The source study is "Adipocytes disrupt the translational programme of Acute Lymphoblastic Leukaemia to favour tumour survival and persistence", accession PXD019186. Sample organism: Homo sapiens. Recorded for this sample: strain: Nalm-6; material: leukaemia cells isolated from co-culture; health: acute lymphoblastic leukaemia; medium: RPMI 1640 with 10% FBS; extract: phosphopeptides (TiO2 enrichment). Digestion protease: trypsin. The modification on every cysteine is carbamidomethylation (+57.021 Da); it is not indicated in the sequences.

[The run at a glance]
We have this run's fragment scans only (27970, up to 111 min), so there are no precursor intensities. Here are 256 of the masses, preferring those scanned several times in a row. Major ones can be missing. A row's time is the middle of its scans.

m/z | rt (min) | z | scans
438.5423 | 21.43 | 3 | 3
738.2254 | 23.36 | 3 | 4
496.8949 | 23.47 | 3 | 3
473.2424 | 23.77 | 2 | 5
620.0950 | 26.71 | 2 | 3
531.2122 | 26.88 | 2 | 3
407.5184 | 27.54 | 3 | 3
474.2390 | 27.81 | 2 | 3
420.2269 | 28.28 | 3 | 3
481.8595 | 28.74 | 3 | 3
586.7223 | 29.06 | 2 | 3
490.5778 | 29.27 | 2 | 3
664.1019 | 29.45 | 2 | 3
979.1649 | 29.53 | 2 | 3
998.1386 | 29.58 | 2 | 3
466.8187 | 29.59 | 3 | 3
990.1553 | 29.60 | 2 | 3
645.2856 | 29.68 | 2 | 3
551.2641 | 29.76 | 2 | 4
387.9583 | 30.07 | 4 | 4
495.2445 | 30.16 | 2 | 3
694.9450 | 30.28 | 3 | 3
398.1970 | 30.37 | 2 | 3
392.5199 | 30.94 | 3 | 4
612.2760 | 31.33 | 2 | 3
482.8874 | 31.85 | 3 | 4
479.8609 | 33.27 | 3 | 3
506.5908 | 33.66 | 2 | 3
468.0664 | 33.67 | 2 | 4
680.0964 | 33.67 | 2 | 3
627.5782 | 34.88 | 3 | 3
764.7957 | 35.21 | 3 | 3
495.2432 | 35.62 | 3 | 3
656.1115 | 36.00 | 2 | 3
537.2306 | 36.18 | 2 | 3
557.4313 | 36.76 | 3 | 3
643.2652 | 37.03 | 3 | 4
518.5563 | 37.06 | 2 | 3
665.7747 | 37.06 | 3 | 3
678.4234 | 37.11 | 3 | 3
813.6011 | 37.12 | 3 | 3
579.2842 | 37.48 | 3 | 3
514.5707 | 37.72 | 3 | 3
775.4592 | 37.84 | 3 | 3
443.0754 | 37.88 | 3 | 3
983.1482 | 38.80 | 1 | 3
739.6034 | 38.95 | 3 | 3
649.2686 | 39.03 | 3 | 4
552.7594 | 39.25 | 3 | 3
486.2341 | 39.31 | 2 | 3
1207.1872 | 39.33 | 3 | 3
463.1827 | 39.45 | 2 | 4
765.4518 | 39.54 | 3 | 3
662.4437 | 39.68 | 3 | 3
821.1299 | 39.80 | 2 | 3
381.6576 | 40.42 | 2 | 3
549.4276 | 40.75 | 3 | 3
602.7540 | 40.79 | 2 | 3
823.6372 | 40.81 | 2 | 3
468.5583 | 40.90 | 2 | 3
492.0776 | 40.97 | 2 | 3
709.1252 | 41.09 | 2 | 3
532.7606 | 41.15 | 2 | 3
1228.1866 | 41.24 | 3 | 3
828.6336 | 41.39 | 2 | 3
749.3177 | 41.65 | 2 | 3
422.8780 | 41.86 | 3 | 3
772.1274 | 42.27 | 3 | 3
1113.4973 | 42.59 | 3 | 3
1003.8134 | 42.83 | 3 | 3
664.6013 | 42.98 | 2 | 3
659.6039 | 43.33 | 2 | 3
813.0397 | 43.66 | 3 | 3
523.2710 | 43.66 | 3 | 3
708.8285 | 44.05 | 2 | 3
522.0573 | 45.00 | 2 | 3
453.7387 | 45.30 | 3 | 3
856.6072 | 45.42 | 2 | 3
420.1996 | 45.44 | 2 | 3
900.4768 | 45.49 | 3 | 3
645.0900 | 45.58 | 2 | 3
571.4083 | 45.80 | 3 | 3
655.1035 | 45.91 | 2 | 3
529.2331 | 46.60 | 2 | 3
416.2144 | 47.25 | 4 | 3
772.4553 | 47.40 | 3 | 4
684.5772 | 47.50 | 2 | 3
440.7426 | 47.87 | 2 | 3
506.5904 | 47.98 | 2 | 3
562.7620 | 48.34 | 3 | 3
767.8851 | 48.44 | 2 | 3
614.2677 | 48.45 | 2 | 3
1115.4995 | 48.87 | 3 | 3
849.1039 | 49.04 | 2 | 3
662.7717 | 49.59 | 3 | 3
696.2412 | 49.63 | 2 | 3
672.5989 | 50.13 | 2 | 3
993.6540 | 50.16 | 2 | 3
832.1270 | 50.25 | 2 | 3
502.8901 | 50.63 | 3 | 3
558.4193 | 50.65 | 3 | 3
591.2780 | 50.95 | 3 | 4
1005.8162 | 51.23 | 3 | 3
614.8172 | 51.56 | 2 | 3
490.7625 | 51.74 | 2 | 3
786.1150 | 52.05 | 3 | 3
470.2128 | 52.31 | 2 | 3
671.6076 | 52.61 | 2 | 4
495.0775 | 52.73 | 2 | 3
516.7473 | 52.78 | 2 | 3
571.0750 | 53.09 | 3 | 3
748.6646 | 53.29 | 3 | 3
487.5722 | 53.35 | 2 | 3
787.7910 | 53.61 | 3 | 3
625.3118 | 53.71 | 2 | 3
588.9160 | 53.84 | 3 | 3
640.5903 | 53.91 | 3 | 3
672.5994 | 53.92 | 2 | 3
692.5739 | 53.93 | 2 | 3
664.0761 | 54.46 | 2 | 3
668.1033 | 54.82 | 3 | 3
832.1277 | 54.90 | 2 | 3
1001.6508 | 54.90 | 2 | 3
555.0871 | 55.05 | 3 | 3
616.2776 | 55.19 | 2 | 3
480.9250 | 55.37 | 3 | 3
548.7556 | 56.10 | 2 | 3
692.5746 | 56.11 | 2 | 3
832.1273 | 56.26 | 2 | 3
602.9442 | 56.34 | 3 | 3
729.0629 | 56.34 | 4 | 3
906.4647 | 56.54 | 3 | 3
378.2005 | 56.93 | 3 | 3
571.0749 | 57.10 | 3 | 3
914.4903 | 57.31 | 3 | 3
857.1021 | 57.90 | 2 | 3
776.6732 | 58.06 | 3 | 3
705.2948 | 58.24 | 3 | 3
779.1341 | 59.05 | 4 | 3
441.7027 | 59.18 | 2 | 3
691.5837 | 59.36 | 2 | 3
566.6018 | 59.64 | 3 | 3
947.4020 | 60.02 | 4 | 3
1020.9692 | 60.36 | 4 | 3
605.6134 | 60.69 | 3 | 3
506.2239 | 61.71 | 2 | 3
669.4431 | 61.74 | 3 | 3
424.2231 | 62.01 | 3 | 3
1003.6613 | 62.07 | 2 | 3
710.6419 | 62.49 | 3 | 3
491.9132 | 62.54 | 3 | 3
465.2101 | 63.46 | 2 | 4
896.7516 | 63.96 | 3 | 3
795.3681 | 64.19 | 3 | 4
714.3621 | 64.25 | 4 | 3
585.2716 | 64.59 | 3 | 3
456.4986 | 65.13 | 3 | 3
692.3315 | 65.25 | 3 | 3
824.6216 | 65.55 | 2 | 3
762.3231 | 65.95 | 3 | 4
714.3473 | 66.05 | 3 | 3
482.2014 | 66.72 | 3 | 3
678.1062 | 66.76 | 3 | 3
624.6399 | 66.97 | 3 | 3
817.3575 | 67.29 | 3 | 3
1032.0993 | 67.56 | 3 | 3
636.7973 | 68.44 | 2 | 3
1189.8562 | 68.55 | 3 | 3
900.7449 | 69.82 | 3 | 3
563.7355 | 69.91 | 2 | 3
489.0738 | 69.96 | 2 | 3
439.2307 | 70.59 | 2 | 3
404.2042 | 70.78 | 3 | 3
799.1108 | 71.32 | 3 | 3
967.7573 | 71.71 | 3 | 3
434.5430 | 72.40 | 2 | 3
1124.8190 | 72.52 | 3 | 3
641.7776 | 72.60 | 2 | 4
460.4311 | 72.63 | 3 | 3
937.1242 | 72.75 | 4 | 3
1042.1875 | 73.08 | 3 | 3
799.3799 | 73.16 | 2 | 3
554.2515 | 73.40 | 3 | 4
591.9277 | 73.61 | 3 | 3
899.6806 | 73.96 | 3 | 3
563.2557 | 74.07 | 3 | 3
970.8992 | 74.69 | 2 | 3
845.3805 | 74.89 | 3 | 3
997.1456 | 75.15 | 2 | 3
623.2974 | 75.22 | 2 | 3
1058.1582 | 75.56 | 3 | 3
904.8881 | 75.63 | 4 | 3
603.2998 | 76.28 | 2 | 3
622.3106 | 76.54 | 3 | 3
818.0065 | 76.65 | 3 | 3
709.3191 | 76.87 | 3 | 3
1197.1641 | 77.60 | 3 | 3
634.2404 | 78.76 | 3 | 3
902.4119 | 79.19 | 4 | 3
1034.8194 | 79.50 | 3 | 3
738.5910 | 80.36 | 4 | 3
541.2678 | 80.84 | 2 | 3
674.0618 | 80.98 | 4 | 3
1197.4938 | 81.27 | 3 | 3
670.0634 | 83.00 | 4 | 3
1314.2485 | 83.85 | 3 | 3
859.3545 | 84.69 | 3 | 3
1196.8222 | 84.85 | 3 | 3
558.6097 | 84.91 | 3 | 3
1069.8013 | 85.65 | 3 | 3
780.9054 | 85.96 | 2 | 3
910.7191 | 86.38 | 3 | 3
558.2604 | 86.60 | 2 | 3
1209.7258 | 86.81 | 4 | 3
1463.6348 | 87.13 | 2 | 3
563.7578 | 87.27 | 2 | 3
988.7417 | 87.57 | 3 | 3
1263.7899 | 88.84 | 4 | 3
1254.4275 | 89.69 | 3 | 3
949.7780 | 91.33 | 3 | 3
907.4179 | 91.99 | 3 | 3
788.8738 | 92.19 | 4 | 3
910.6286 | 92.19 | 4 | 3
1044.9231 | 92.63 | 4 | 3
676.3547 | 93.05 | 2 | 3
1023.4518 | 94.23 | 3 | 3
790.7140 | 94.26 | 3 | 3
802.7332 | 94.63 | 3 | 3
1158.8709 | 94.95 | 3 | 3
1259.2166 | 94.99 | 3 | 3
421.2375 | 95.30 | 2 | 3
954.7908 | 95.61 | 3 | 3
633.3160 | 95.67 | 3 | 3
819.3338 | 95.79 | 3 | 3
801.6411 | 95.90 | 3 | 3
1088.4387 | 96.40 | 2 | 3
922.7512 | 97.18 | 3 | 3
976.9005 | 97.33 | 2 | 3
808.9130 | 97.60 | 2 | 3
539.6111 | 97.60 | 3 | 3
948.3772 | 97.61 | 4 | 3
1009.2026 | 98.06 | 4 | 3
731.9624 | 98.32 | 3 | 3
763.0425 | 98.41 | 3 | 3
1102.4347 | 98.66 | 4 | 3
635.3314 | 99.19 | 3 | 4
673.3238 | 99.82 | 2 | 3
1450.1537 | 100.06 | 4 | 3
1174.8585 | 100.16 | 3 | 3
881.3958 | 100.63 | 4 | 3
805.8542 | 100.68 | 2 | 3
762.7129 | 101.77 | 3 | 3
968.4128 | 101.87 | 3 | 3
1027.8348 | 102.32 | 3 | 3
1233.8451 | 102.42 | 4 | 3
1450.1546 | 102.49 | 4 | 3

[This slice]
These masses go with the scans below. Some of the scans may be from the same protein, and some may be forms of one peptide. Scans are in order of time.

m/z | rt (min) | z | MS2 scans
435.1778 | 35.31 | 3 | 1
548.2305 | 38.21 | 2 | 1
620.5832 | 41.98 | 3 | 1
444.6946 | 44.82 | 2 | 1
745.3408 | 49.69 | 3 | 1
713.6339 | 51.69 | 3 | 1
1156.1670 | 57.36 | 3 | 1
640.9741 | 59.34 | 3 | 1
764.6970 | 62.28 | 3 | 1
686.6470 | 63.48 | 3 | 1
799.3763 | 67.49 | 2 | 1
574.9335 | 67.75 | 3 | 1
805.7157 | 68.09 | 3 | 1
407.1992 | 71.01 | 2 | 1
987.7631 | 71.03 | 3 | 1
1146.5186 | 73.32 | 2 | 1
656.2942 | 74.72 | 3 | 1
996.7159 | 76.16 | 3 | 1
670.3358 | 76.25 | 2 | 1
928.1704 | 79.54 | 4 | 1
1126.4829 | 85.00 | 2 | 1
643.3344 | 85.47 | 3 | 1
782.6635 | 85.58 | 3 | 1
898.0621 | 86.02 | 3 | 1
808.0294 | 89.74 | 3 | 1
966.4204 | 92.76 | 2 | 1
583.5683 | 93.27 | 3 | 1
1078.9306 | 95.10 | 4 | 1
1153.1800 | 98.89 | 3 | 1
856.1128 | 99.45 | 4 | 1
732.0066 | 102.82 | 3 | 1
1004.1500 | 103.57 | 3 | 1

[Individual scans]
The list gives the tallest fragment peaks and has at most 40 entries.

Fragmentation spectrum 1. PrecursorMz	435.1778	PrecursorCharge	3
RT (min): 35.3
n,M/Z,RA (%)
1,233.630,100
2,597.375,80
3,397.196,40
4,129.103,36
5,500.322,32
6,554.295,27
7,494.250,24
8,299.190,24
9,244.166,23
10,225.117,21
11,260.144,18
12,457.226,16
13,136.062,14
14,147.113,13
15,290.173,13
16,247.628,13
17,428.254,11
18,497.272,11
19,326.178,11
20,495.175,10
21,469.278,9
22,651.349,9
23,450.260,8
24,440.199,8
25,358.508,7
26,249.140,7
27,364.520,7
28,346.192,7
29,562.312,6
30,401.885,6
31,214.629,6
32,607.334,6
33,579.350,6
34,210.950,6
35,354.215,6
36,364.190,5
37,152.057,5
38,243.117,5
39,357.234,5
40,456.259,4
Suggested sequence: KMS(+79.97)QPGS(+79.97)PSPK
Match confidence: fairly high
Labelled peaks: y1-H2O (129.103) | y1 (147.113) | y4++ (214.629) | b2-NH3 (243.117) | y2 (244.166) | y5-H3PO4++ (249.140) | b2 (260.144) | y7-H3PO4++ (326.178) | y4 (428.254) | b4-H3PO4 (457.226) | y5-H3PO4 (497.272) | y6-H3PO4 (554.295) | y7-H3PO4 (651.349)

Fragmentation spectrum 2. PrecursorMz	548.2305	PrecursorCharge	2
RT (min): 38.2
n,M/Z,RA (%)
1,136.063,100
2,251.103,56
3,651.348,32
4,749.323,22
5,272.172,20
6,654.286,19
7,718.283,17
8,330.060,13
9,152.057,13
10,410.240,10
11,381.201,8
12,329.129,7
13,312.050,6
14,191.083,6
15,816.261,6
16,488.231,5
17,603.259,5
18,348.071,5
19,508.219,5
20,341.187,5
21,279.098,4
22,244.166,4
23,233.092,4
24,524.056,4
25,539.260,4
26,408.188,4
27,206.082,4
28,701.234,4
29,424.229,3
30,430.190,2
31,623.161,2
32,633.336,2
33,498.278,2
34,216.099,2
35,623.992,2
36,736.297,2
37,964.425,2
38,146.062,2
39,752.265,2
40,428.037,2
Suggested sequence: MSQPGSPS(+79.97)PK
Match confidence: fairly high
Labelled peaks: a2 (191.083) | y2 (244.166) | b3-H2O (329.129) | y4-H3PO4 (410.240) | y8-H2O++ (430.190) | y4 (508.219) | y7-H3PO4 (651.348) | y7 (749.323) | y9 (964.425)

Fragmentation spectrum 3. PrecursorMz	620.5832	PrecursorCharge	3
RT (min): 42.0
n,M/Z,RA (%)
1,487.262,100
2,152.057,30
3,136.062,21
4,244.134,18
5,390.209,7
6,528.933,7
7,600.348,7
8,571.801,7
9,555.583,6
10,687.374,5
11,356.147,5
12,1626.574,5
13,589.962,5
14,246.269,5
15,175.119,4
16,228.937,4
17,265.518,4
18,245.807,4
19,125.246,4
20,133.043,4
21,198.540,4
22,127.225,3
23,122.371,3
Suggested sequence: GGGSCSGSAGGGGS(+79.97)GSLPSQR
Match confidence: very low
Other candidates: GGGSCSGS(+79.97)AGGGGSGSLPSQR [very low]; GGGS(+79.97)CSGSAGGGGSGSLPSQR [very low]; GGGSCS(+79.97)GSAGGGGSGSLPSQR [very low]
Localization is not certain.
Labelled peaks under the best match: immonium C(cam) (133.043) | y1 (175.119) | y4++ (244.134) | y3 (390.209) | y4 (487.262) | y5 (600.348) | y6 (687.374)

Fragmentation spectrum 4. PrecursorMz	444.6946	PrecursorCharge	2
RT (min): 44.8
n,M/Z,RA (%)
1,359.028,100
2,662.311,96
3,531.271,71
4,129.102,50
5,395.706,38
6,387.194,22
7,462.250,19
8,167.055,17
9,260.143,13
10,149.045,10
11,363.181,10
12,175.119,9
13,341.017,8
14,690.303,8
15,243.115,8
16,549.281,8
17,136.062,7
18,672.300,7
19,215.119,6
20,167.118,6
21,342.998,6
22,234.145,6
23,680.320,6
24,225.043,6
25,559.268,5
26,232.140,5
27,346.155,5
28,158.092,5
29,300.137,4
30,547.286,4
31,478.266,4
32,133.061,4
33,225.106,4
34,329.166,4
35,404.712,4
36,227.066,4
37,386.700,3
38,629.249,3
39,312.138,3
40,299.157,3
Suggested sequence: KMS(+79.97)VMGR
Match confidence: high
Labelled peaks: y1-NH3 (158.092) | y1 (175.119) | y2 (232.140) | b2-NH3 (243.115) | b2 (260.143) | b3-H3PO4 (329.166) | y3-NH3 (346.155) | y3 (363.181) | precursor-H3PO4++ (395.706) | y4 (462.250) | y5-H3PO4 (531.271) | b5-H3PO4 (559.268) | y5 (629.249) | y6-H3PO4 (662.311)

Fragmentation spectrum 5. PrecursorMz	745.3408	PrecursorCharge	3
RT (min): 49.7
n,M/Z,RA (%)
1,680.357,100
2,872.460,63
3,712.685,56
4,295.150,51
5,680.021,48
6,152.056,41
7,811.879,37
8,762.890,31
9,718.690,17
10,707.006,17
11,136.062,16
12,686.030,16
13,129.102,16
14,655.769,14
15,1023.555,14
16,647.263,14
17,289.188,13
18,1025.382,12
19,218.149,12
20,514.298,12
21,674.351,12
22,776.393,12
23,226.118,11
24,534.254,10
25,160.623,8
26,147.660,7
Suggested sequence: RS(+79.97)S(+79.97)PSARPPDVPGQQPQAAK
Match confidence: medium
Other candidates: RSS(+79.97)PS(+79.97)ARPPDVPGQQPQAAK [very low]; RS(+79.97)SPS(+79.97)ARPPDVPGQQPQAAK [very low]
Localization is not certain.
Labelled peaks under the best match: y1-H2O (129.102) | y2 (218.149) | y3 (289.188) | y5 (514.298) | b11-NH3++ (647.263) | b11++ (655.769) | precursor-H3PO4+++ (712.685) | b15-H3PO4++ (811.879) | y17++ (872.460) | y10 (1023.555)

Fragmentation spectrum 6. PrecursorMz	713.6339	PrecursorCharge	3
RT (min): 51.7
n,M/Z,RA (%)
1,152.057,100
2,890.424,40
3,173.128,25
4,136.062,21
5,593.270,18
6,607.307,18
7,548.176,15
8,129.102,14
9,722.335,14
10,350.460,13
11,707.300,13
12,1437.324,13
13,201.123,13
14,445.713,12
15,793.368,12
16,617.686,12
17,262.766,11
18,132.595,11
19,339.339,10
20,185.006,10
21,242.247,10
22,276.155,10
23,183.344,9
Suggested sequence: SLSDNGQPGT(+79.97)PDPADSGGTSAK
Match confidence: medium
Other candidates: SLS(+79.97)DNGQPGTPDPADSGGTSAK [very low]
Localization is not certain.
Labelled peaks under the best match: y1-H2O (129.102) | a2 (173.128) | b2 (201.123) | y10++ (445.713) | int. PGT(+79.97)PD (548.176) | y13-H3PO4++ (593.270) | y7 (607.307) | y8 (722.335) | y9 (793.368) | y10 (890.424)

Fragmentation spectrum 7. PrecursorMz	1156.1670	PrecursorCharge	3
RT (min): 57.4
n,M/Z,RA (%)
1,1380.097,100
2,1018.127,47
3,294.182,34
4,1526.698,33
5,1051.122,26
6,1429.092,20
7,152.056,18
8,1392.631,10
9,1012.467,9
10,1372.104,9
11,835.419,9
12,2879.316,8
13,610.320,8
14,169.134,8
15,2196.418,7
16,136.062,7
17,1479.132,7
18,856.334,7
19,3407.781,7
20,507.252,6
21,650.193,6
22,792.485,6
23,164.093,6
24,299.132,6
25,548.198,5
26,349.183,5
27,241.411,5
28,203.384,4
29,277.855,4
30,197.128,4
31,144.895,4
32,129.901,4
Suggested sequence: TSQPPVPQGEAEEDS(+79.97)QGKEGPSGSGDSQLSASSR
Match confidence: low
Other candidates: TSQPPVPQGEAEEDSQGKEGPSGS(+79.97)GDSQLSASSR [very low]
Localization is not certain.
Labelled peaks under the best match: int. PV-CO (169.134) | int. PV (197.128) | int. PPV (294.182) | b3-H2O (299.132) | y3 (349.183) | y5 (507.252) | b6 (610.320) | y28-H3PO4++ (1380.097) | y15 (1392.631) | y28++ (1429.092) | y31-H3PO4++ (1526.698)

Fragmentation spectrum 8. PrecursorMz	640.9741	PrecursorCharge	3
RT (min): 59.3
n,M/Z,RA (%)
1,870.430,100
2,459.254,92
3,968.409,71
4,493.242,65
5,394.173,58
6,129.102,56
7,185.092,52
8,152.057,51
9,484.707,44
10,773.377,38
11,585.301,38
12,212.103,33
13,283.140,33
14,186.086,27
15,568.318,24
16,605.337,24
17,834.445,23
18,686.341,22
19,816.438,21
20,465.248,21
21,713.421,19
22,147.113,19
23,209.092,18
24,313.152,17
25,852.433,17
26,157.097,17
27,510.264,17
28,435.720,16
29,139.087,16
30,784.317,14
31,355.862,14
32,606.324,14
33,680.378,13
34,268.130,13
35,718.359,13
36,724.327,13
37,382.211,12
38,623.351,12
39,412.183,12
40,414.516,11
Suggested sequence: QPGQVIGATTPSTGS(+79.97)PTNK
Match confidence: high
Labelled peaks: y1-H2O (129.102) | y1 (147.113) | int. PS-CO (157.097) | int. PS (185.092) | int. GQ (186.086) | b2-NH3 (209.092) | b3 (283.140) | int. PTN (313.152) | int. PGQV (382.211) | b4-NH3 (394.173) | y9-H3PO4++ (435.720) | y4 (459.254) | y9++ (484.707) | b5-NH3 (493.242) | b5 (510.264) | y6-H3PO4 (585.301) | b6-H2O (605.337) | b6-NH3 (606.324) | b6 (623.351) | b7 (680.378) | y7-H3PO4 (686.341) | y8-H3PO4 (773.377) | y7 (784.317) | b9-H2O (834.445) | y9-H3PO4 (870.430) | y9 (968.409)

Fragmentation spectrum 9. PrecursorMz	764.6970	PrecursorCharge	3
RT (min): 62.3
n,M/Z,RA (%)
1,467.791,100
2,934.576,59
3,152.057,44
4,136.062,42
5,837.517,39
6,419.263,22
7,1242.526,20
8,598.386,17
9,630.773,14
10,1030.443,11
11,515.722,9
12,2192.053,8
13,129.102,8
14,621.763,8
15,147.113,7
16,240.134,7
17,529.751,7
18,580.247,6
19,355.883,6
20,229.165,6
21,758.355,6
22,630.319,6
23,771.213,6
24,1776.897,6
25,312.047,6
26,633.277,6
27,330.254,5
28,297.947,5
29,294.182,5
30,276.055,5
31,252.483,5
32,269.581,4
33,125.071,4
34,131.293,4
Suggested sequence: KRESES(+79.97)ESDETPPAAPQLIK
Match confidence: low
Other candidates: KRESESES(+79.97)DETPPAAPQLIK [very low]; KRES(+79.97)ESESDETPPAAPQLIK [very low]
Localization is not certain.
Labelled peaks under the best match: y1-H2O (129.102) | y1 (147.113) | int. PAA (240.134) | y8++ (419.263) | y9++ (467.791) | b9-H3PO4++ (515.722) | b10-H3PO4++ (580.247) | y5 (598.386) | b5 (630.319) | b11-H3PO4++ (630.773) | y8 (837.517) | y9 (934.576) | b9-H3PO4 (1030.443)

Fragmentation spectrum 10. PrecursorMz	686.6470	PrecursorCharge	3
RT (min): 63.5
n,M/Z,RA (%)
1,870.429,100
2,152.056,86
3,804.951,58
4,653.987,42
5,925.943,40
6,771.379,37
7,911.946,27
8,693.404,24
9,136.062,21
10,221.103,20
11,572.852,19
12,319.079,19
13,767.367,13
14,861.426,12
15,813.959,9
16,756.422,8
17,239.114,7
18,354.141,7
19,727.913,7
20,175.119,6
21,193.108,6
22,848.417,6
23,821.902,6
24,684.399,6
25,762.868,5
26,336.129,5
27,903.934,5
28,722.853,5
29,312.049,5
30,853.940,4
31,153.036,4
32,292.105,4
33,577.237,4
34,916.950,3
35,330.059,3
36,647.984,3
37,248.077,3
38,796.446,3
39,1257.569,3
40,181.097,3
Suggested sequence: HT(+79.97)PTPGIYMGRPTYGSSR
Match confidence: fairly high
Labelled peaks: y1 (175.119) | b2-H3PO4 (221.103) | b2 (319.079) | b6++ (336.129) | precursor-H3PO4+++ (653.987) | y13++ (722.853) | y14-NH3++ (762.868) | y7 (767.367) | y14++ (771.379) | y15++ (821.902) | y16-H2O++ (861.426) | y16++ (870.429) | y17-H3PO4++ (911.946) | y11-NH3 (1257.569)

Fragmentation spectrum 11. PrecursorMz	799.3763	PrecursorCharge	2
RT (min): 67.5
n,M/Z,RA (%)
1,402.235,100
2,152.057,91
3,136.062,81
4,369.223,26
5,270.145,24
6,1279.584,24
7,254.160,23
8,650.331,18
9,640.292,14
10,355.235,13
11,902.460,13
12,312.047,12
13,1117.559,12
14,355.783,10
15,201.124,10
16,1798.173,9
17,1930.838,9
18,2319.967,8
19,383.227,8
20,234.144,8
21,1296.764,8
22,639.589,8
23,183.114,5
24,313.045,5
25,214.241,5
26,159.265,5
Suggested sequence: SIS(+79.97)LSQSAENVPASK
Match confidence: fairly high
Labelled peaks: b2-H2O (183.114) | b2 (201.124) | y2 (234.144) | b3-H3PO4 (270.145) | b4-H3PO4 (383.227) | y4 (402.235) | y13-H3PO4++ (650.331) | y9 (902.460) | y11 (1117.559)

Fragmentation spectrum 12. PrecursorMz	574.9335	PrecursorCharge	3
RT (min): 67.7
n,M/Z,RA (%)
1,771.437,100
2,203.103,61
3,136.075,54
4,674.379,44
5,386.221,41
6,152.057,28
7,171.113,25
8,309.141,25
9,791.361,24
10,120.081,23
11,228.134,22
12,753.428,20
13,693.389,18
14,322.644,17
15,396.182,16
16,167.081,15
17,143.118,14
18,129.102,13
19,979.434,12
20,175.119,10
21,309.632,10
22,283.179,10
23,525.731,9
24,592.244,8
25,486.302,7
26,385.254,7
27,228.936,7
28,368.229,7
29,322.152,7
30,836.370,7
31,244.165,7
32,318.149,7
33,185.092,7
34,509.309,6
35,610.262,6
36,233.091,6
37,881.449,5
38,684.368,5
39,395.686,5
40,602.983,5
Suggested sequence: QHSSTS(+79.97)PFPTSTPLR
Match confidence: low
Other candidates: QHSS(+79.97)TSPFPTSTPLR [very low]; QHSST(+79.97)SPFPTSTPLR [very low]; QHS(+79.97)STSPFPTSTPLR [very low]
Localization is not certain.
Labelled peaks under the best match: immonium F (120.081) | y1 (175.119) | y3-NH3 (368.229) | y3 (385.254) | y7++ (386.221) | y4 (486.302) | b6-H3PO4 (610.262) | y6 (674.379) | y7-H2O (753.428) | y7 (771.437)

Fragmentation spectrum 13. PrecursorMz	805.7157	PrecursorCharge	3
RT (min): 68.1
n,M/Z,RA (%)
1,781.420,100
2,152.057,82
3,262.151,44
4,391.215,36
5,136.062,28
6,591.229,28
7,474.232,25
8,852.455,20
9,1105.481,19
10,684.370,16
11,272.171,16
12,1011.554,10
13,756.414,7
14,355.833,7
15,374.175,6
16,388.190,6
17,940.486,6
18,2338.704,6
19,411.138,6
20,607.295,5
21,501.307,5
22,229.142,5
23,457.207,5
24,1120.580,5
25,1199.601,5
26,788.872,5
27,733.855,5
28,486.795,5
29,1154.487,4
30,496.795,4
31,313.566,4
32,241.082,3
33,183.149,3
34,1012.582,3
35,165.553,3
Suggested sequence: SRS(+79.97)PTPPSSAGLGSNSAPPIPDSR
Match confidence: medium
Other candidates: S(+79.97)RSPTPPSSAGLGSNSAPPIPDSR [very low]
Localization is not certain.
Labelled peaks under the best match: y2 (262.151) | y7++ (391.215) | b3 (411.138) | y4-NH3 (457.207) | y4 (474.232) | b5-H2O (591.229) | y6 (684.370) | y7 (781.420) | y8 (852.455) | b11 (1105.481) | b12-H3PO4 (1120.580)

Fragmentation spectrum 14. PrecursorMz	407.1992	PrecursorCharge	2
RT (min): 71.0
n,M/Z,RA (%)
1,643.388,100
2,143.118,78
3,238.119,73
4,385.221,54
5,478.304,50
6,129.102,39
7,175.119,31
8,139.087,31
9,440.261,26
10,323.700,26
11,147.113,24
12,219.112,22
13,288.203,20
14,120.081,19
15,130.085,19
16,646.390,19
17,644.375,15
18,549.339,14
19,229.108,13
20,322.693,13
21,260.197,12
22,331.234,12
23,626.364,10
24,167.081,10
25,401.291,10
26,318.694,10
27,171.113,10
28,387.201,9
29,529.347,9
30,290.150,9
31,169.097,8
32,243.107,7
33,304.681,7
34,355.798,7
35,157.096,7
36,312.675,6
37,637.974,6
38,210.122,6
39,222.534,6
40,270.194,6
Suggested sequence: S(+79.97)PAFALK
Match confidence: high
Labelled peaks: immonium F (120.081) | y1-H2O (129.102) | y1-NH3 (130.085) | y1 (147.113) | b2-H3PO4 (167.081) | b3-H3PO4 (238.119) | y2 (260.197) | int. AFA (290.150) | y6++ (323.700) | y3 (331.234) | int. PAFA (387.201) | y4 (478.304) | y5 (549.339) | y6 (646.390)

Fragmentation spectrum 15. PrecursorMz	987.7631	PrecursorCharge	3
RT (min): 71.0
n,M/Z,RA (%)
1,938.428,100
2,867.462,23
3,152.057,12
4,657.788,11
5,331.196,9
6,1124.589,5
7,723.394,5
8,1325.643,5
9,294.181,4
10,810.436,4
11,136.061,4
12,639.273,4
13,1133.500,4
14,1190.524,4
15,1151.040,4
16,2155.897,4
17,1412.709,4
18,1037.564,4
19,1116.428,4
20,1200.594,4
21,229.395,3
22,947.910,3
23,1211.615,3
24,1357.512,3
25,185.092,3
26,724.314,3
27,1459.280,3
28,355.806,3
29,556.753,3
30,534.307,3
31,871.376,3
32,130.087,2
Suggested sequence: LTRYS(+79.97)QGDDDGSSSSGGSSVAGSQSTLFK
Match confidence: medium
Other candidates: LT(+79.97)RYSQGDDDGSSSSGGSSVAGSQSTLFK [very low]
Localization is not certain.
Labelled peaks under the best match: y1-NH3 (130.087) | y2 (294.181) | b4 (534.307) | b12-H3PO4++ (639.273) | y6 (723.394) | y7 (810.436) | y8 (867.462) | y10 (1037.564) | b9 (1116.428) | y11 (1124.589) | b10-H3PO4 (1133.500) | b11-H3PO4 (1190.524) | y12 (1211.615) | b12-H2O (1357.512) | y15 (1412.709)

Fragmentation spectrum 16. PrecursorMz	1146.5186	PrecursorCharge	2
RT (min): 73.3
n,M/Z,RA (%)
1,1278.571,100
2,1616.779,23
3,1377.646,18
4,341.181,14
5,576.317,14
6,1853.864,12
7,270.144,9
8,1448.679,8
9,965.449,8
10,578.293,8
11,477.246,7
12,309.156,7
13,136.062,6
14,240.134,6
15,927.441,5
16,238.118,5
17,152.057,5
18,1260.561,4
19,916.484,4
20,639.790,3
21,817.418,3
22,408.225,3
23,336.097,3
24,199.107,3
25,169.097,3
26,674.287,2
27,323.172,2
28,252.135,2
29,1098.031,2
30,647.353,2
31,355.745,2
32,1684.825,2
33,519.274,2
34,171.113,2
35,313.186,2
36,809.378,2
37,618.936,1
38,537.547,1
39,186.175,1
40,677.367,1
Suggested sequence: TPAAPAS(+79.97)PAAVPSEGSGGSTTGWR
Match confidence: fairly high
Labelled peaks: int. PA (169.097) | a2 (171.113) | b2 (199.107) | int. PAA (240.134) | b3-H2O (252.135) | b3 (270.144) | a4 (313.186) | b4-H2O (323.172) | int. PAS(+79.97) (336.097) | b4 (341.181) | int. PAAPA (408.225) | y4 (519.274) | b7-H3PO4 (578.293) | y13++ (639.790) | b10-H3PO4 (817.418) | b11-H3PO4 (916.484) | y20-H3PO4++ (927.441) | y10 (965.449) | y13-H2O (1260.561) | y13 (1278.571) | y14 (1377.646) | y15 (1448.679) | y17 (1616.779) | y20-H3PO4 (1853.864)

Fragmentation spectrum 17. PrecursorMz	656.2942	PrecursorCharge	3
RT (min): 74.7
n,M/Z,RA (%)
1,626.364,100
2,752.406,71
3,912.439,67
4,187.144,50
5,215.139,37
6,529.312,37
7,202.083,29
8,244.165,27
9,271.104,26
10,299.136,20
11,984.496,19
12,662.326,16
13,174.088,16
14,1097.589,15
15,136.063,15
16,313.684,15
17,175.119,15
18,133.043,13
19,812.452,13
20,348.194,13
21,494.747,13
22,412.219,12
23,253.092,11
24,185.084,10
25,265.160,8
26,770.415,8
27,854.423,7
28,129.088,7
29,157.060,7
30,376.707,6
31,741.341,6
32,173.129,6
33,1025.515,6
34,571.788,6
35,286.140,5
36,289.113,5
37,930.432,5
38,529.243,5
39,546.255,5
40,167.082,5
Suggested sequence: NSSLGSPSNLCGS(+79.97)PPGSIR
Match confidence: high
Labelled peaks: immonium C(cam) (133.043) | a2 (174.088) | y1 (175.119) | b2 (202.083) | y5++ (265.160) | b3-H2O (271.104) | b3 (289.113) | int. PSN (299.136) | y6++ (313.684) | y7-H3PO4++ (348.194) | y8-H3PO4++ (376.707) | int. PSNL (412.219) | y5 (529.312) | b6 (546.255) | y6 (626.364) | y13-H3PO4++ (662.326) | y8-H3PO4 (752.406) | y9-H3PO4 (912.439) | y10-H3PO4 (1025.515)

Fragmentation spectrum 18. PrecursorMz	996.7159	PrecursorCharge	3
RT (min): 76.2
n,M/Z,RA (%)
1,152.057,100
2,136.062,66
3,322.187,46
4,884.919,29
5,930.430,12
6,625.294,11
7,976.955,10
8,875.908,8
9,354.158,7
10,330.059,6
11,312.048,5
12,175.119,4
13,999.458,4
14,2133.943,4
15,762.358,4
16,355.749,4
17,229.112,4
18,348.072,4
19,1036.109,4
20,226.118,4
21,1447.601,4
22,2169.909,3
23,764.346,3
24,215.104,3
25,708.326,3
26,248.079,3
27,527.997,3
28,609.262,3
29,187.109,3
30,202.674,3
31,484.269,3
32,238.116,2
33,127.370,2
Suggested sequence: VDS(+79.97)S(+79.97)TNSSPSPQQSESLS(+79.97)PAHTSDFR
Match confidence: low
Other candidates: VDS(+79.97)ST(+79.97)NSSPSPQQSESLS(+79.97)PAHTSDFR [very low]; VDSS(+79.97)T(+79.97)NSSPSPQQSESLS(+79.97)PAHTSDFR [very low]
Localization is not certain.
Labelled peaks under the best match: y1 (175.119) | a2 (187.109) | b2 (215.104) | y2 (322.187) | int. PAHTSD (609.262) | y5 (625.294) | y13-H3PO4++ (708.326) | y6 (762.358) | y16-H3PO4++ (884.919) | y8 (930.430) | y18-H3PO4++ (976.955) | y9-H3PO4 (999.458)

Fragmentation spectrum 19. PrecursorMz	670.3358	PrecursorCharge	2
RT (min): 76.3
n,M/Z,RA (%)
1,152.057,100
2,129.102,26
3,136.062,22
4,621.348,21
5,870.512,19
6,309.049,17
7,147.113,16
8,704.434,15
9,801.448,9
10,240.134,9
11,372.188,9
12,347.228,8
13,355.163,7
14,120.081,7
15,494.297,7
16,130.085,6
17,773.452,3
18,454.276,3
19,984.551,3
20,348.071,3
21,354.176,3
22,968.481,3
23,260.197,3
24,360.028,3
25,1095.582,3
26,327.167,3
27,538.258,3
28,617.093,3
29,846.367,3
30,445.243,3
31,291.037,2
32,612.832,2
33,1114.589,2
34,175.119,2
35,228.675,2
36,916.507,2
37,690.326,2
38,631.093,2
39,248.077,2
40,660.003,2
Suggested sequence: KENPS(+79.97)PLFSIK
Match confidence: high
Labelled peaks: immonium F (120.081) | y1-H2O (129.102) | y1-NH3 (130.085) | y1 (147.113) | b2-H2O (240.134) | y2 (260.197) | y3 (347.228) | b3-H2O (354.176) | b3-NH3 (355.163) | b3 (372.188) | int. PLFS (445.243) | y4 (494.297) | b5-H3PO4 (538.258) | precursor-H3PO4++ (621.348) | y6 (704.434) | y7-H3PO4 (773.452) | b7 (846.367) | y8-H3PO4 (870.512) | y8 (968.481) | y9-H3PO4 (984.551) | b10-H3PO4 (1095.582)

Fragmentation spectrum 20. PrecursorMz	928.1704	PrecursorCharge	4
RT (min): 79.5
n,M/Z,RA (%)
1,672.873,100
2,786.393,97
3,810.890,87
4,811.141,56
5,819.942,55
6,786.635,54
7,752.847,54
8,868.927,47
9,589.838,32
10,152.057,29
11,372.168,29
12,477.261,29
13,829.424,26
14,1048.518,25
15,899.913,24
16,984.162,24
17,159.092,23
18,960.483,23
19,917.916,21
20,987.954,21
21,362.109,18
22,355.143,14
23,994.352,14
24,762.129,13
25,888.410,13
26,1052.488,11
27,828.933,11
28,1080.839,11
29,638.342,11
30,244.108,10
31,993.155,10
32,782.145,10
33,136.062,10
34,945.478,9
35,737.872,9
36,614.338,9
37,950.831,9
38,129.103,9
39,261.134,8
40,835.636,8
Suggested sequence: WGQPPS(+79.97)PTPVPRPPDADPNT(+79.97)PS(+79.97)PKPLEGRPER
Match confidence: low
Other candidates: WGQPPSPT(+79.97)PVPRPPDADPNT(+79.97)PS(+79.97)PKPLEGRPER [very low]
Localization is not certain.
Labelled peaks under the best match: immonium W (159.092) | b2 (244.108) | b3-NH3 (355.143) | int. PPS(+79.97) (362.109) | b3 (372.168) | y8++ (477.261) | y10++ (589.838) | y5 (614.338) | y12-H3PO4++ (672.873) | y15-H3PO4++ (868.927) | y15++ (917.916)

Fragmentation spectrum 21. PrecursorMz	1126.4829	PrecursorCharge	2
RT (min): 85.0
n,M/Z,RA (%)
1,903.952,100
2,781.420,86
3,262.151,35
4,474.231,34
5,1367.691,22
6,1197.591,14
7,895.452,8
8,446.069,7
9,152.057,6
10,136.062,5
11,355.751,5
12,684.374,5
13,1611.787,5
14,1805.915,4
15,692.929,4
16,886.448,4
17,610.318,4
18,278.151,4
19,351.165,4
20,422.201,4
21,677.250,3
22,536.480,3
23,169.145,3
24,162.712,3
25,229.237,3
Suggested sequence: S(+79.97)PT(+79.97)PPSSAGLGSNSAPPIPDSR
Match confidence: fairly high
Labelled peaks: y2 (262.151) | b3 (446.069) | y4 (474.231) | y6 (684.374) | y7 (781.420) | y19++ (903.952) | y12 (1197.591) | y14 (1367.691)

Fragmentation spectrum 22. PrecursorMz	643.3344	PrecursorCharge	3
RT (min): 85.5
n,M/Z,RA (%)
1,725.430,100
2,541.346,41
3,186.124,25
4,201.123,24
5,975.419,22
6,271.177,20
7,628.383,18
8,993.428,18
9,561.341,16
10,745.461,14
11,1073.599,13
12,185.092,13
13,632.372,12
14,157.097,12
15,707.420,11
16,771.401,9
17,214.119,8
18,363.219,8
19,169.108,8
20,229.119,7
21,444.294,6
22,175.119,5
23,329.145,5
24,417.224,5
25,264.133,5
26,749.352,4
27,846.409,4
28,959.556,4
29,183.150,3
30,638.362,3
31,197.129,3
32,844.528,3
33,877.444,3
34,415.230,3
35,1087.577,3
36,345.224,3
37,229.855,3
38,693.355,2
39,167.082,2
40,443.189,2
Suggested sequence: DLSTS(+79.97)PKPSPIPSPVLGR
Match confidence: low
Other candidates: DLST(+79.97)SPKPSPIPSPVLGR [very low]; DLS(+79.97)TSPKPSPIPSPVLGR [very low]; DLSTSPKPS(+79.97)PIPSPVLGR [very low]
Localization is not certain.
Labelled peaks under the best match: int. PS-CO (157.097) | int. PS-H2O (167.082) | y1 (175.119) | int. PS (185.092) | int. PV (197.129) | a2 (201.123) | b2 (229.119) | y5++ (271.177) | y3 (345.224) | y7++ (363.219) | y4 (444.294) | y5 (541.346) | y6 (628.383) | y7-H2O (707.420) | y7 (725.430) | b17++ (877.444) | b9-H2O (975.419) | b9 (993.428)

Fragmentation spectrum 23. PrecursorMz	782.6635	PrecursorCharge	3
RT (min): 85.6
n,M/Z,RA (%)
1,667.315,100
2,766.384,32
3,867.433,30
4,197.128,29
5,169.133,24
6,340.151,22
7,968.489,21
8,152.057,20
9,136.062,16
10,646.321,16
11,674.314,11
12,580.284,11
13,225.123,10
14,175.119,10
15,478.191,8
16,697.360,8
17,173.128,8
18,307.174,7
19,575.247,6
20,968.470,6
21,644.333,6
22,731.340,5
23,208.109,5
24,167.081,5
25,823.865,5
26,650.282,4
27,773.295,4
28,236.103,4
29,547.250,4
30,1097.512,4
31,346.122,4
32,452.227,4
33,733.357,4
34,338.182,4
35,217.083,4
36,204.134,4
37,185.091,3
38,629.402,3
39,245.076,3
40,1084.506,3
Suggested sequence: (-17.03)-QIDSS(+79.97)PVGGETDETTVSQNYR
Match confidence: medium
Other candidates: (-17.03)-QIDSSPVGGET(+79.97)DETTVSQNYR [very low]; (-17.03)-QIDS(+79.97)SPVGGETDETTVSQNYR [very low]
Localization is not certain.
Labelled peaks under the best match: y1 (175.119) | a2 (197.128) | int. TD (217.083) | b2 (225.123) | int. DE (245.076) | y2 (338.182) | b3 (340.151) | int. ETD (346.122) | y3 (452.227) | y4 (580.284) | y5-NH3 (650.282) | y5 (667.315) | y6 (766.384) | y7 (867.433) | y8 (968.470) | y9 (1097.512)

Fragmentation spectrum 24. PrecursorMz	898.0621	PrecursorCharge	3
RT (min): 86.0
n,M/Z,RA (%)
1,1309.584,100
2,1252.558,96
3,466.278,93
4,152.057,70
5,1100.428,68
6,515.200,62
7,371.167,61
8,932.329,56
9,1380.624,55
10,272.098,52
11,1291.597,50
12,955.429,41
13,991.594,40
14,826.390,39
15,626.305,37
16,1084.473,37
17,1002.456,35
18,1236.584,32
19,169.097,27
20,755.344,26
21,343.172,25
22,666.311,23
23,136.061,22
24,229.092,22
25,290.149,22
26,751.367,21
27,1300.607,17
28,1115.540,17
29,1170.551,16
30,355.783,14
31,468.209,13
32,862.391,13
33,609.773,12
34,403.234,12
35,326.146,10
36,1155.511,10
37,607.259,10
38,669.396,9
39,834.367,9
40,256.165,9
Suggested sequence: APES(+79.97)PPSADPALVAGPAEEAECPPPR
Match confidence: medium
Other candidates: APESPPS(+79.97)ADPALVAGPAEEAECPPPR [very low]
Localization is not certain.
Labelled peaks under the best match: b2 (169.097) | y4 (466.278) | int. PPSAD (468.209) | y5 (626.305) | y6 (755.344) | y7 (826.390) | b9-H3PO4 (834.367) | b9 (932.329) | y8 (955.429) | b11-H3PO4 (1002.456) | y9 (1084.473) | b11 (1100.428) | b12-H3PO4 (1115.540) | y10 (1155.511) | y11 (1252.558) | y12 (1309.584) | y13 (1380.624)

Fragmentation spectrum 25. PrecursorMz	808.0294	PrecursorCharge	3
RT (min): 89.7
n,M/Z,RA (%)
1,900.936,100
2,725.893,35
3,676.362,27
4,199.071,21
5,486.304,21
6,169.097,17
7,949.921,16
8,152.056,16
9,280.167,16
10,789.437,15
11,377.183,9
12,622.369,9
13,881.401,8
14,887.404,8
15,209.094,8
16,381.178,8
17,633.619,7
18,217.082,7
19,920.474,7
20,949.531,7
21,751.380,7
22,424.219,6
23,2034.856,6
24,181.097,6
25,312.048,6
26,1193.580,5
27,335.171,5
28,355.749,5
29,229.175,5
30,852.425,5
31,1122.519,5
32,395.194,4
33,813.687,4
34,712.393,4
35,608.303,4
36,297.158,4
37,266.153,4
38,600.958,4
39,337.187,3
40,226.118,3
Suggested sequence: (-17.03)-QPVSEPPADQVASDMPHS(+79.97)PTLR
Match confidence: fairly high
Labelled peaks: int. PA (169.097) | a2 (181.097) | int. SE-H2O (199.071) | b2 (209.094) | int. SE (217.082) | int. PPA (266.153) | a3 (280.167) | b4-H2O (377.183) | int. PPAD (381.178) | b4 (395.194) | y4 (486.304) | int. PPADQV (608.303) | y7-H3PO4 (789.437) | y16-H3PO4++ (852.425) | y7 (887.404) | y17-H3PO4++ (900.936) | y8-H3PO4 (920.474) | y17++ (949.921) | y10-H3PO4 (1122.519) | y11-H3PO4 (1193.580)

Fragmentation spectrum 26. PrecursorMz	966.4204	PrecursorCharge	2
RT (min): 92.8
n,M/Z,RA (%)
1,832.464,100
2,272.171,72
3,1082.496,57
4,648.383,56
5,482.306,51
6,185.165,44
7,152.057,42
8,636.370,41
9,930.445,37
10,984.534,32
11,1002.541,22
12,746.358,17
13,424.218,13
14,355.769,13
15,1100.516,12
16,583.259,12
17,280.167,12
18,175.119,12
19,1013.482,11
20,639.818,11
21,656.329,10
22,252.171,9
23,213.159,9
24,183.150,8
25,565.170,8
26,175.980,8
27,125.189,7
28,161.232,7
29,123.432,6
Suggested sequence: IVSGS(+79.97)PIST(+79.97)PSPS(+79.97)PLPR
Match confidence: medium
Other candidates: IVS(+79.97)GSPIST(+79.97)PSPS(+79.97)PLPR [very low]; IVSGS(+79.97)PIS(+79.97)TPSPS(+79.97)PLPR [very low]
Localization is not certain.
Labelled peaks under the best match: y1 (175.119) | a2 (185.165) | b2 (213.159) | y2 (272.171) | y4 (482.306) | b7-H3PO4 (636.370) | y6-H3PO4 (648.383) | y6 (746.358) | y8-H3PO4 (832.464) | y8 (930.445) | y9-H3PO4 (1013.482) | y10-H3PO4 (1100.516)

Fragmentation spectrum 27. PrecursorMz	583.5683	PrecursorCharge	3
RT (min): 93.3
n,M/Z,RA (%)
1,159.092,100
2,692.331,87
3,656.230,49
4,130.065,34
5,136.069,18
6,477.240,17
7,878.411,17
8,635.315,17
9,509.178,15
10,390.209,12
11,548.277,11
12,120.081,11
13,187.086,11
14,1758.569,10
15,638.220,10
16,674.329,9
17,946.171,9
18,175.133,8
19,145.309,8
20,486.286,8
Suggested sequence: SS(+79.97)DSWEVWGSASTNR
Match confidence: very low
Other candidates: SSDS(+79.97)WEVWGSASTNR [very low]; S(+79.97)SDSWEVWGSASTNR [very low]
Localization is not certain.
Labelled peaks under the best match: immonium W (159.092) | y3 (390.209) | y4 (477.240) | y5 (548.277) | y6 (635.315) | y7 (692.331) | y8 (878.411)

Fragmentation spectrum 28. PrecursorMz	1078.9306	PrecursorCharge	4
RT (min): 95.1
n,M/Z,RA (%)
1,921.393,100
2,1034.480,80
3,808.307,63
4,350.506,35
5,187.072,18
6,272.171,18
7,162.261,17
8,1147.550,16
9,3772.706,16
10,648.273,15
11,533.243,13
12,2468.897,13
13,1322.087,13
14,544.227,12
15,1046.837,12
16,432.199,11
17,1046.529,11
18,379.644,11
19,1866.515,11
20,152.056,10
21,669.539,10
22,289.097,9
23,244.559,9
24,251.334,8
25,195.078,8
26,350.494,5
Suggested sequence: GEEEVTAVDGYET(+79.97)DHQDYCEVCQQGGEIILCDTCPR
Match confidence: low
Other candidates: GEEEVT(+79.97)AVDGYETDHQDYCEVCQQGGEIILCDTCPR [very low]; GEEEVTAVDGY(+79.97)ETDHQDYCEVCQQGGEIILCDTCPR [very low]; GEEEVTAVDGYETDHQDY(+79.97)CEVCQQGGEIILCDTCPR [very low]
Localization is not certain.
Labelled peaks under the best match: b2 (187.072) | y2 (272.171) | int. CQ (289.097) | y3 (432.199) | y4 (533.243) | b5 (544.227) | y5 (648.273) | y6 (808.307) | y7 (921.393) | y8 (1034.480) | y9 (1147.550)

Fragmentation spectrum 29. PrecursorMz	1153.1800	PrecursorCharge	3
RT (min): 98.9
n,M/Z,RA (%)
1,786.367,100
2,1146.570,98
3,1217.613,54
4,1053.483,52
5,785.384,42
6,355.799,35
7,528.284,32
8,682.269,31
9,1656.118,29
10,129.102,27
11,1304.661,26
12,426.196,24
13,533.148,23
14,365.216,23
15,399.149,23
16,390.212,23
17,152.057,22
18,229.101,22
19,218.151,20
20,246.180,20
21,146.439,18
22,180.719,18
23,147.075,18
Suggested sequence: KTPEGDASPST(+79.97)PEENETTTTSAFTIQEYFAK
Match confidence: low
Other candidates: KTPEGDASPS(+79.97)TPEENETTTTSAFTIQEYFAK [very low]; KTPEGDASPSTPEENETT(+79.97)TTSAFTIQEYFAK [very low]; KTPEGDASPSTPEENET(+79.97)TTTSAFTIQEYFAK [very low]
Localization is not certain.
Labelled peaks under the best match: y1-H2O (129.102) | y2 (218.151) | y3 (365.216) | int. PEGD (399.149) | y4 (528.284) | y6 (785.384) | b8 (786.367) | b11-H3PO4 (1053.483) | y9 (1146.570) | y10 (1217.613) | y11 (1304.661)

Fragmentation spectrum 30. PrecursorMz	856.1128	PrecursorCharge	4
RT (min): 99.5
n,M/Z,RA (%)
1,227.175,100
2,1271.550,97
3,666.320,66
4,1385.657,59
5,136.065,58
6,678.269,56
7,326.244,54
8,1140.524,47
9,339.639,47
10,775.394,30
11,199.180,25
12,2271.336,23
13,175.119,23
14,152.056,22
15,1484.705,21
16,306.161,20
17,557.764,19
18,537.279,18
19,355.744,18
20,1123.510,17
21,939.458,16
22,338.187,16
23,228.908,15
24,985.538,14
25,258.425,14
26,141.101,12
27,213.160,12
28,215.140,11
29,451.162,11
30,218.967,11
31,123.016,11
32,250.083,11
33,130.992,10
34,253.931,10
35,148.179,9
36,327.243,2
Suggested sequence: none found

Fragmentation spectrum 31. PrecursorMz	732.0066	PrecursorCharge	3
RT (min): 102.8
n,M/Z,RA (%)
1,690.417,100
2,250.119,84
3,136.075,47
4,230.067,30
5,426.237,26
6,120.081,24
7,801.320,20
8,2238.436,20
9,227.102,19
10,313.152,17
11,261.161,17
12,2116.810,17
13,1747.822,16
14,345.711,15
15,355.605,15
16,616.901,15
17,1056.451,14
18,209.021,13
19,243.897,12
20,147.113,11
Suggested sequence: NY(+79.97)DSKIPENSEFPFVSLK
Match confidence: low
Other candidates: NYDS(+79.97)KIPENSEFPFVSLK [very low]
Localization is not certain.
Labelled peaks under the best match: immonium F (120.081) | immonium Y (136.075) | y1 (147.113) | int. PE (227.102) | y6++ (345.711) | y6 (690.417) | b6 (801.320)

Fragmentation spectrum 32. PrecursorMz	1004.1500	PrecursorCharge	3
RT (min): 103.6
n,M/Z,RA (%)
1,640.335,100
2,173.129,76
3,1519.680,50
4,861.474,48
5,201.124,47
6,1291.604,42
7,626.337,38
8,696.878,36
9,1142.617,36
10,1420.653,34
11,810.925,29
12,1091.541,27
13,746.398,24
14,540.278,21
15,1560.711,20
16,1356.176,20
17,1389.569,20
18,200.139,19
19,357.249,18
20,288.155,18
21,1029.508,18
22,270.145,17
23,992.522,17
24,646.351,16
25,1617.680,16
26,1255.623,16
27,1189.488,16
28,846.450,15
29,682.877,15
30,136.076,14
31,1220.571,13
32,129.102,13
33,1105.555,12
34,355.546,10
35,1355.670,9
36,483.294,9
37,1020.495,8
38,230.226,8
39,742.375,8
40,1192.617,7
Suggested sequence: SVGAQKDTYTMKEVLFY(+79.97)LGQYIM(+15.99)TK
Match confidence: very low
Labelled peaks: y1-H2O (129.102) | immonium Y (136.076) | y19++ (1220.571)

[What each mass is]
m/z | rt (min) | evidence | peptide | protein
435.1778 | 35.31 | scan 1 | KMS(+79.97)QPGS(+79.97)PSPK | CHD4
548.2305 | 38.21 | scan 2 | MSQPGSPS(+79.97)PK | CHD4
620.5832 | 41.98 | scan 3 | GGGSCSGSAGGGGS(+79.97)GSLPSQR (site uncertain) | CASC3
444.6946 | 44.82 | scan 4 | KMS(+79.97)VMGR | POGZ
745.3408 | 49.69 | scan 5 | RS(+79.97)S(+79.97)PSARPPDVPGQQPQAAK (site uncertain) | ZFP91
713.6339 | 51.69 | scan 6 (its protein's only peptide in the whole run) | SLSDNGQPGT(+79.97)PDPADSGGTSAK (site uncertain) | UTP20 (rests on one peptide)
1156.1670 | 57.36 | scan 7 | TSQPPVPQGEAEEDS(+79.97)QGKEGPSGSGDSQLSASSR (only a guess) | GTF3C1, if the peptide is right
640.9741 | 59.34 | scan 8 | QPGQVIGATTPSTGS(+79.97)PTNK | YEATS2
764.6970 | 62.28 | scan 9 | KRESES(+79.97)ESDETPPAAPQLIK (site uncertain) | DKC1
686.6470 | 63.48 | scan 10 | HT(+79.97)PTPGIYMGRPTYGSSR | TRA2B
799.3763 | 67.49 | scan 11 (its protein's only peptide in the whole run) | SIS(+79.97)LSQSAENVPASK | RIC1 (rests on one peptide)
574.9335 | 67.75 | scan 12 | QHSSTS(+79.97)PFPTSTPLR (site uncertain) | CHAF1A
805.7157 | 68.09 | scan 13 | SRS(+79.97)PTPPSSAGLGSNSAPPIPDSR (site uncertain) | CHERP
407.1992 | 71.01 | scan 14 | S(+79.97)PAFALK | TPX2
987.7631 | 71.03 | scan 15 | LTRYS(+79.97)QGDDDGSSSSGGSSVAGSQSTLFK (site uncertain) | SUN2
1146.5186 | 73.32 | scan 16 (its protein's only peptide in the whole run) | TPAAPAS(+79.97)PAAVPSEGSGGSTTGWR | CENPB (rests on one peptide)
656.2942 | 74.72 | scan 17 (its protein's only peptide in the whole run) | NSSLGSPSNLCGS(+79.97)PPGSIR | UNK (rests on one peptide)
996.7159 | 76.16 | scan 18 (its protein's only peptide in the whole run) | VDS(+79.97)S(+79.97)TNSSPSPQQSESLS(+79.97)PAHTSDFR (site uncertain) | BCL7B (rests on one peptide)
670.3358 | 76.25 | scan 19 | KENPS(+79.97)PLFSIK | PHRF1
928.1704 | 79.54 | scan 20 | WGQPPS(+79.97)PTPVPRPPDADPNT(+79.97)PS(+79.97)PKPLEGRPER (uncertain) | CHD4, if the peptide is right
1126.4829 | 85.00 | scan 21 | S(+79.97)PT(+79.97)PPSSAGLGSNSAPPIPDSR | CHERP
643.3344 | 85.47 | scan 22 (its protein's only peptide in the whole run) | DLSTS(+79.97)PKPSPIPSPVLGR (site uncertain) | EHBP1 (rests on one peptide)
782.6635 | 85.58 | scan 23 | (-17.03)-QIDSS(+79.97)PVGGETDETTVSQNYR (site uncertain) | SEC16A
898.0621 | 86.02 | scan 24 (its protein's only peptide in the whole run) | APES(+79.97)PPSADPALVAGPAEEAECPPPR (site uncertain) | POLR2M (rests on one peptide)
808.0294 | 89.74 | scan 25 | (-17.03)-QPVSEPPADQVASDMPHS(+79.97)PTLR | BCOR
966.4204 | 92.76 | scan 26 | IVSGS(+79.97)PIST(+79.97)PSPS(+79.97)PLPR (site uncertain) | YEATS2
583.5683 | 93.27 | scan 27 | SS(+79.97)DSWEVWGSASTNR (site uncertain) | ARFGAP1
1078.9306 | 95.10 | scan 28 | GEEEVTAVDGYET(+79.97)DHQDYCEVCQQGGEIILCDTCPR (site uncertain) | CHD4
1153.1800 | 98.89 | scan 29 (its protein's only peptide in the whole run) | KTPEGDASPST(+79.97)PEENETTTTSAFTIQEYFAK (only a guess) | PINX1, if the peptide is right (rests on one peptide)
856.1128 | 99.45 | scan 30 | unknown | -
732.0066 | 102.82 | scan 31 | NY(+79.97)DSKIPENSEFPFVSLK (only a guess) | RSBN1L, if the peptide is right
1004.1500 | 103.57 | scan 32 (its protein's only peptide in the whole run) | SVGAQKDTYTMKEVLFY(+79.97)LGQYIM(+15.99)TK (only a guess) | MDM2, if the peptide is right (rests on one peptide)

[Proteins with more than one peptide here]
- Scans 1, 2 and 28: 3 peptides of Chromodomain-helicase-DNA-binding protein 4 (CHD4, Q14839). These scans cover residues 355-390 and 1529-1539 of its 1912 residues. Scan 20 may belong here too.
- Scans 8 and 26: 2 peptides of YEATS domain-containing protein 2 (YEATS2, Q9ULM3). These scans cover residues 461-477 and 505-523 of its 1422 residues.
- Scans 13 and 21: 2 peptides of Calcium homeostasis endoplasmic reticulum protein (CHERP, Q8IWX8). These scans cover residues 815-838 of its 916 residues.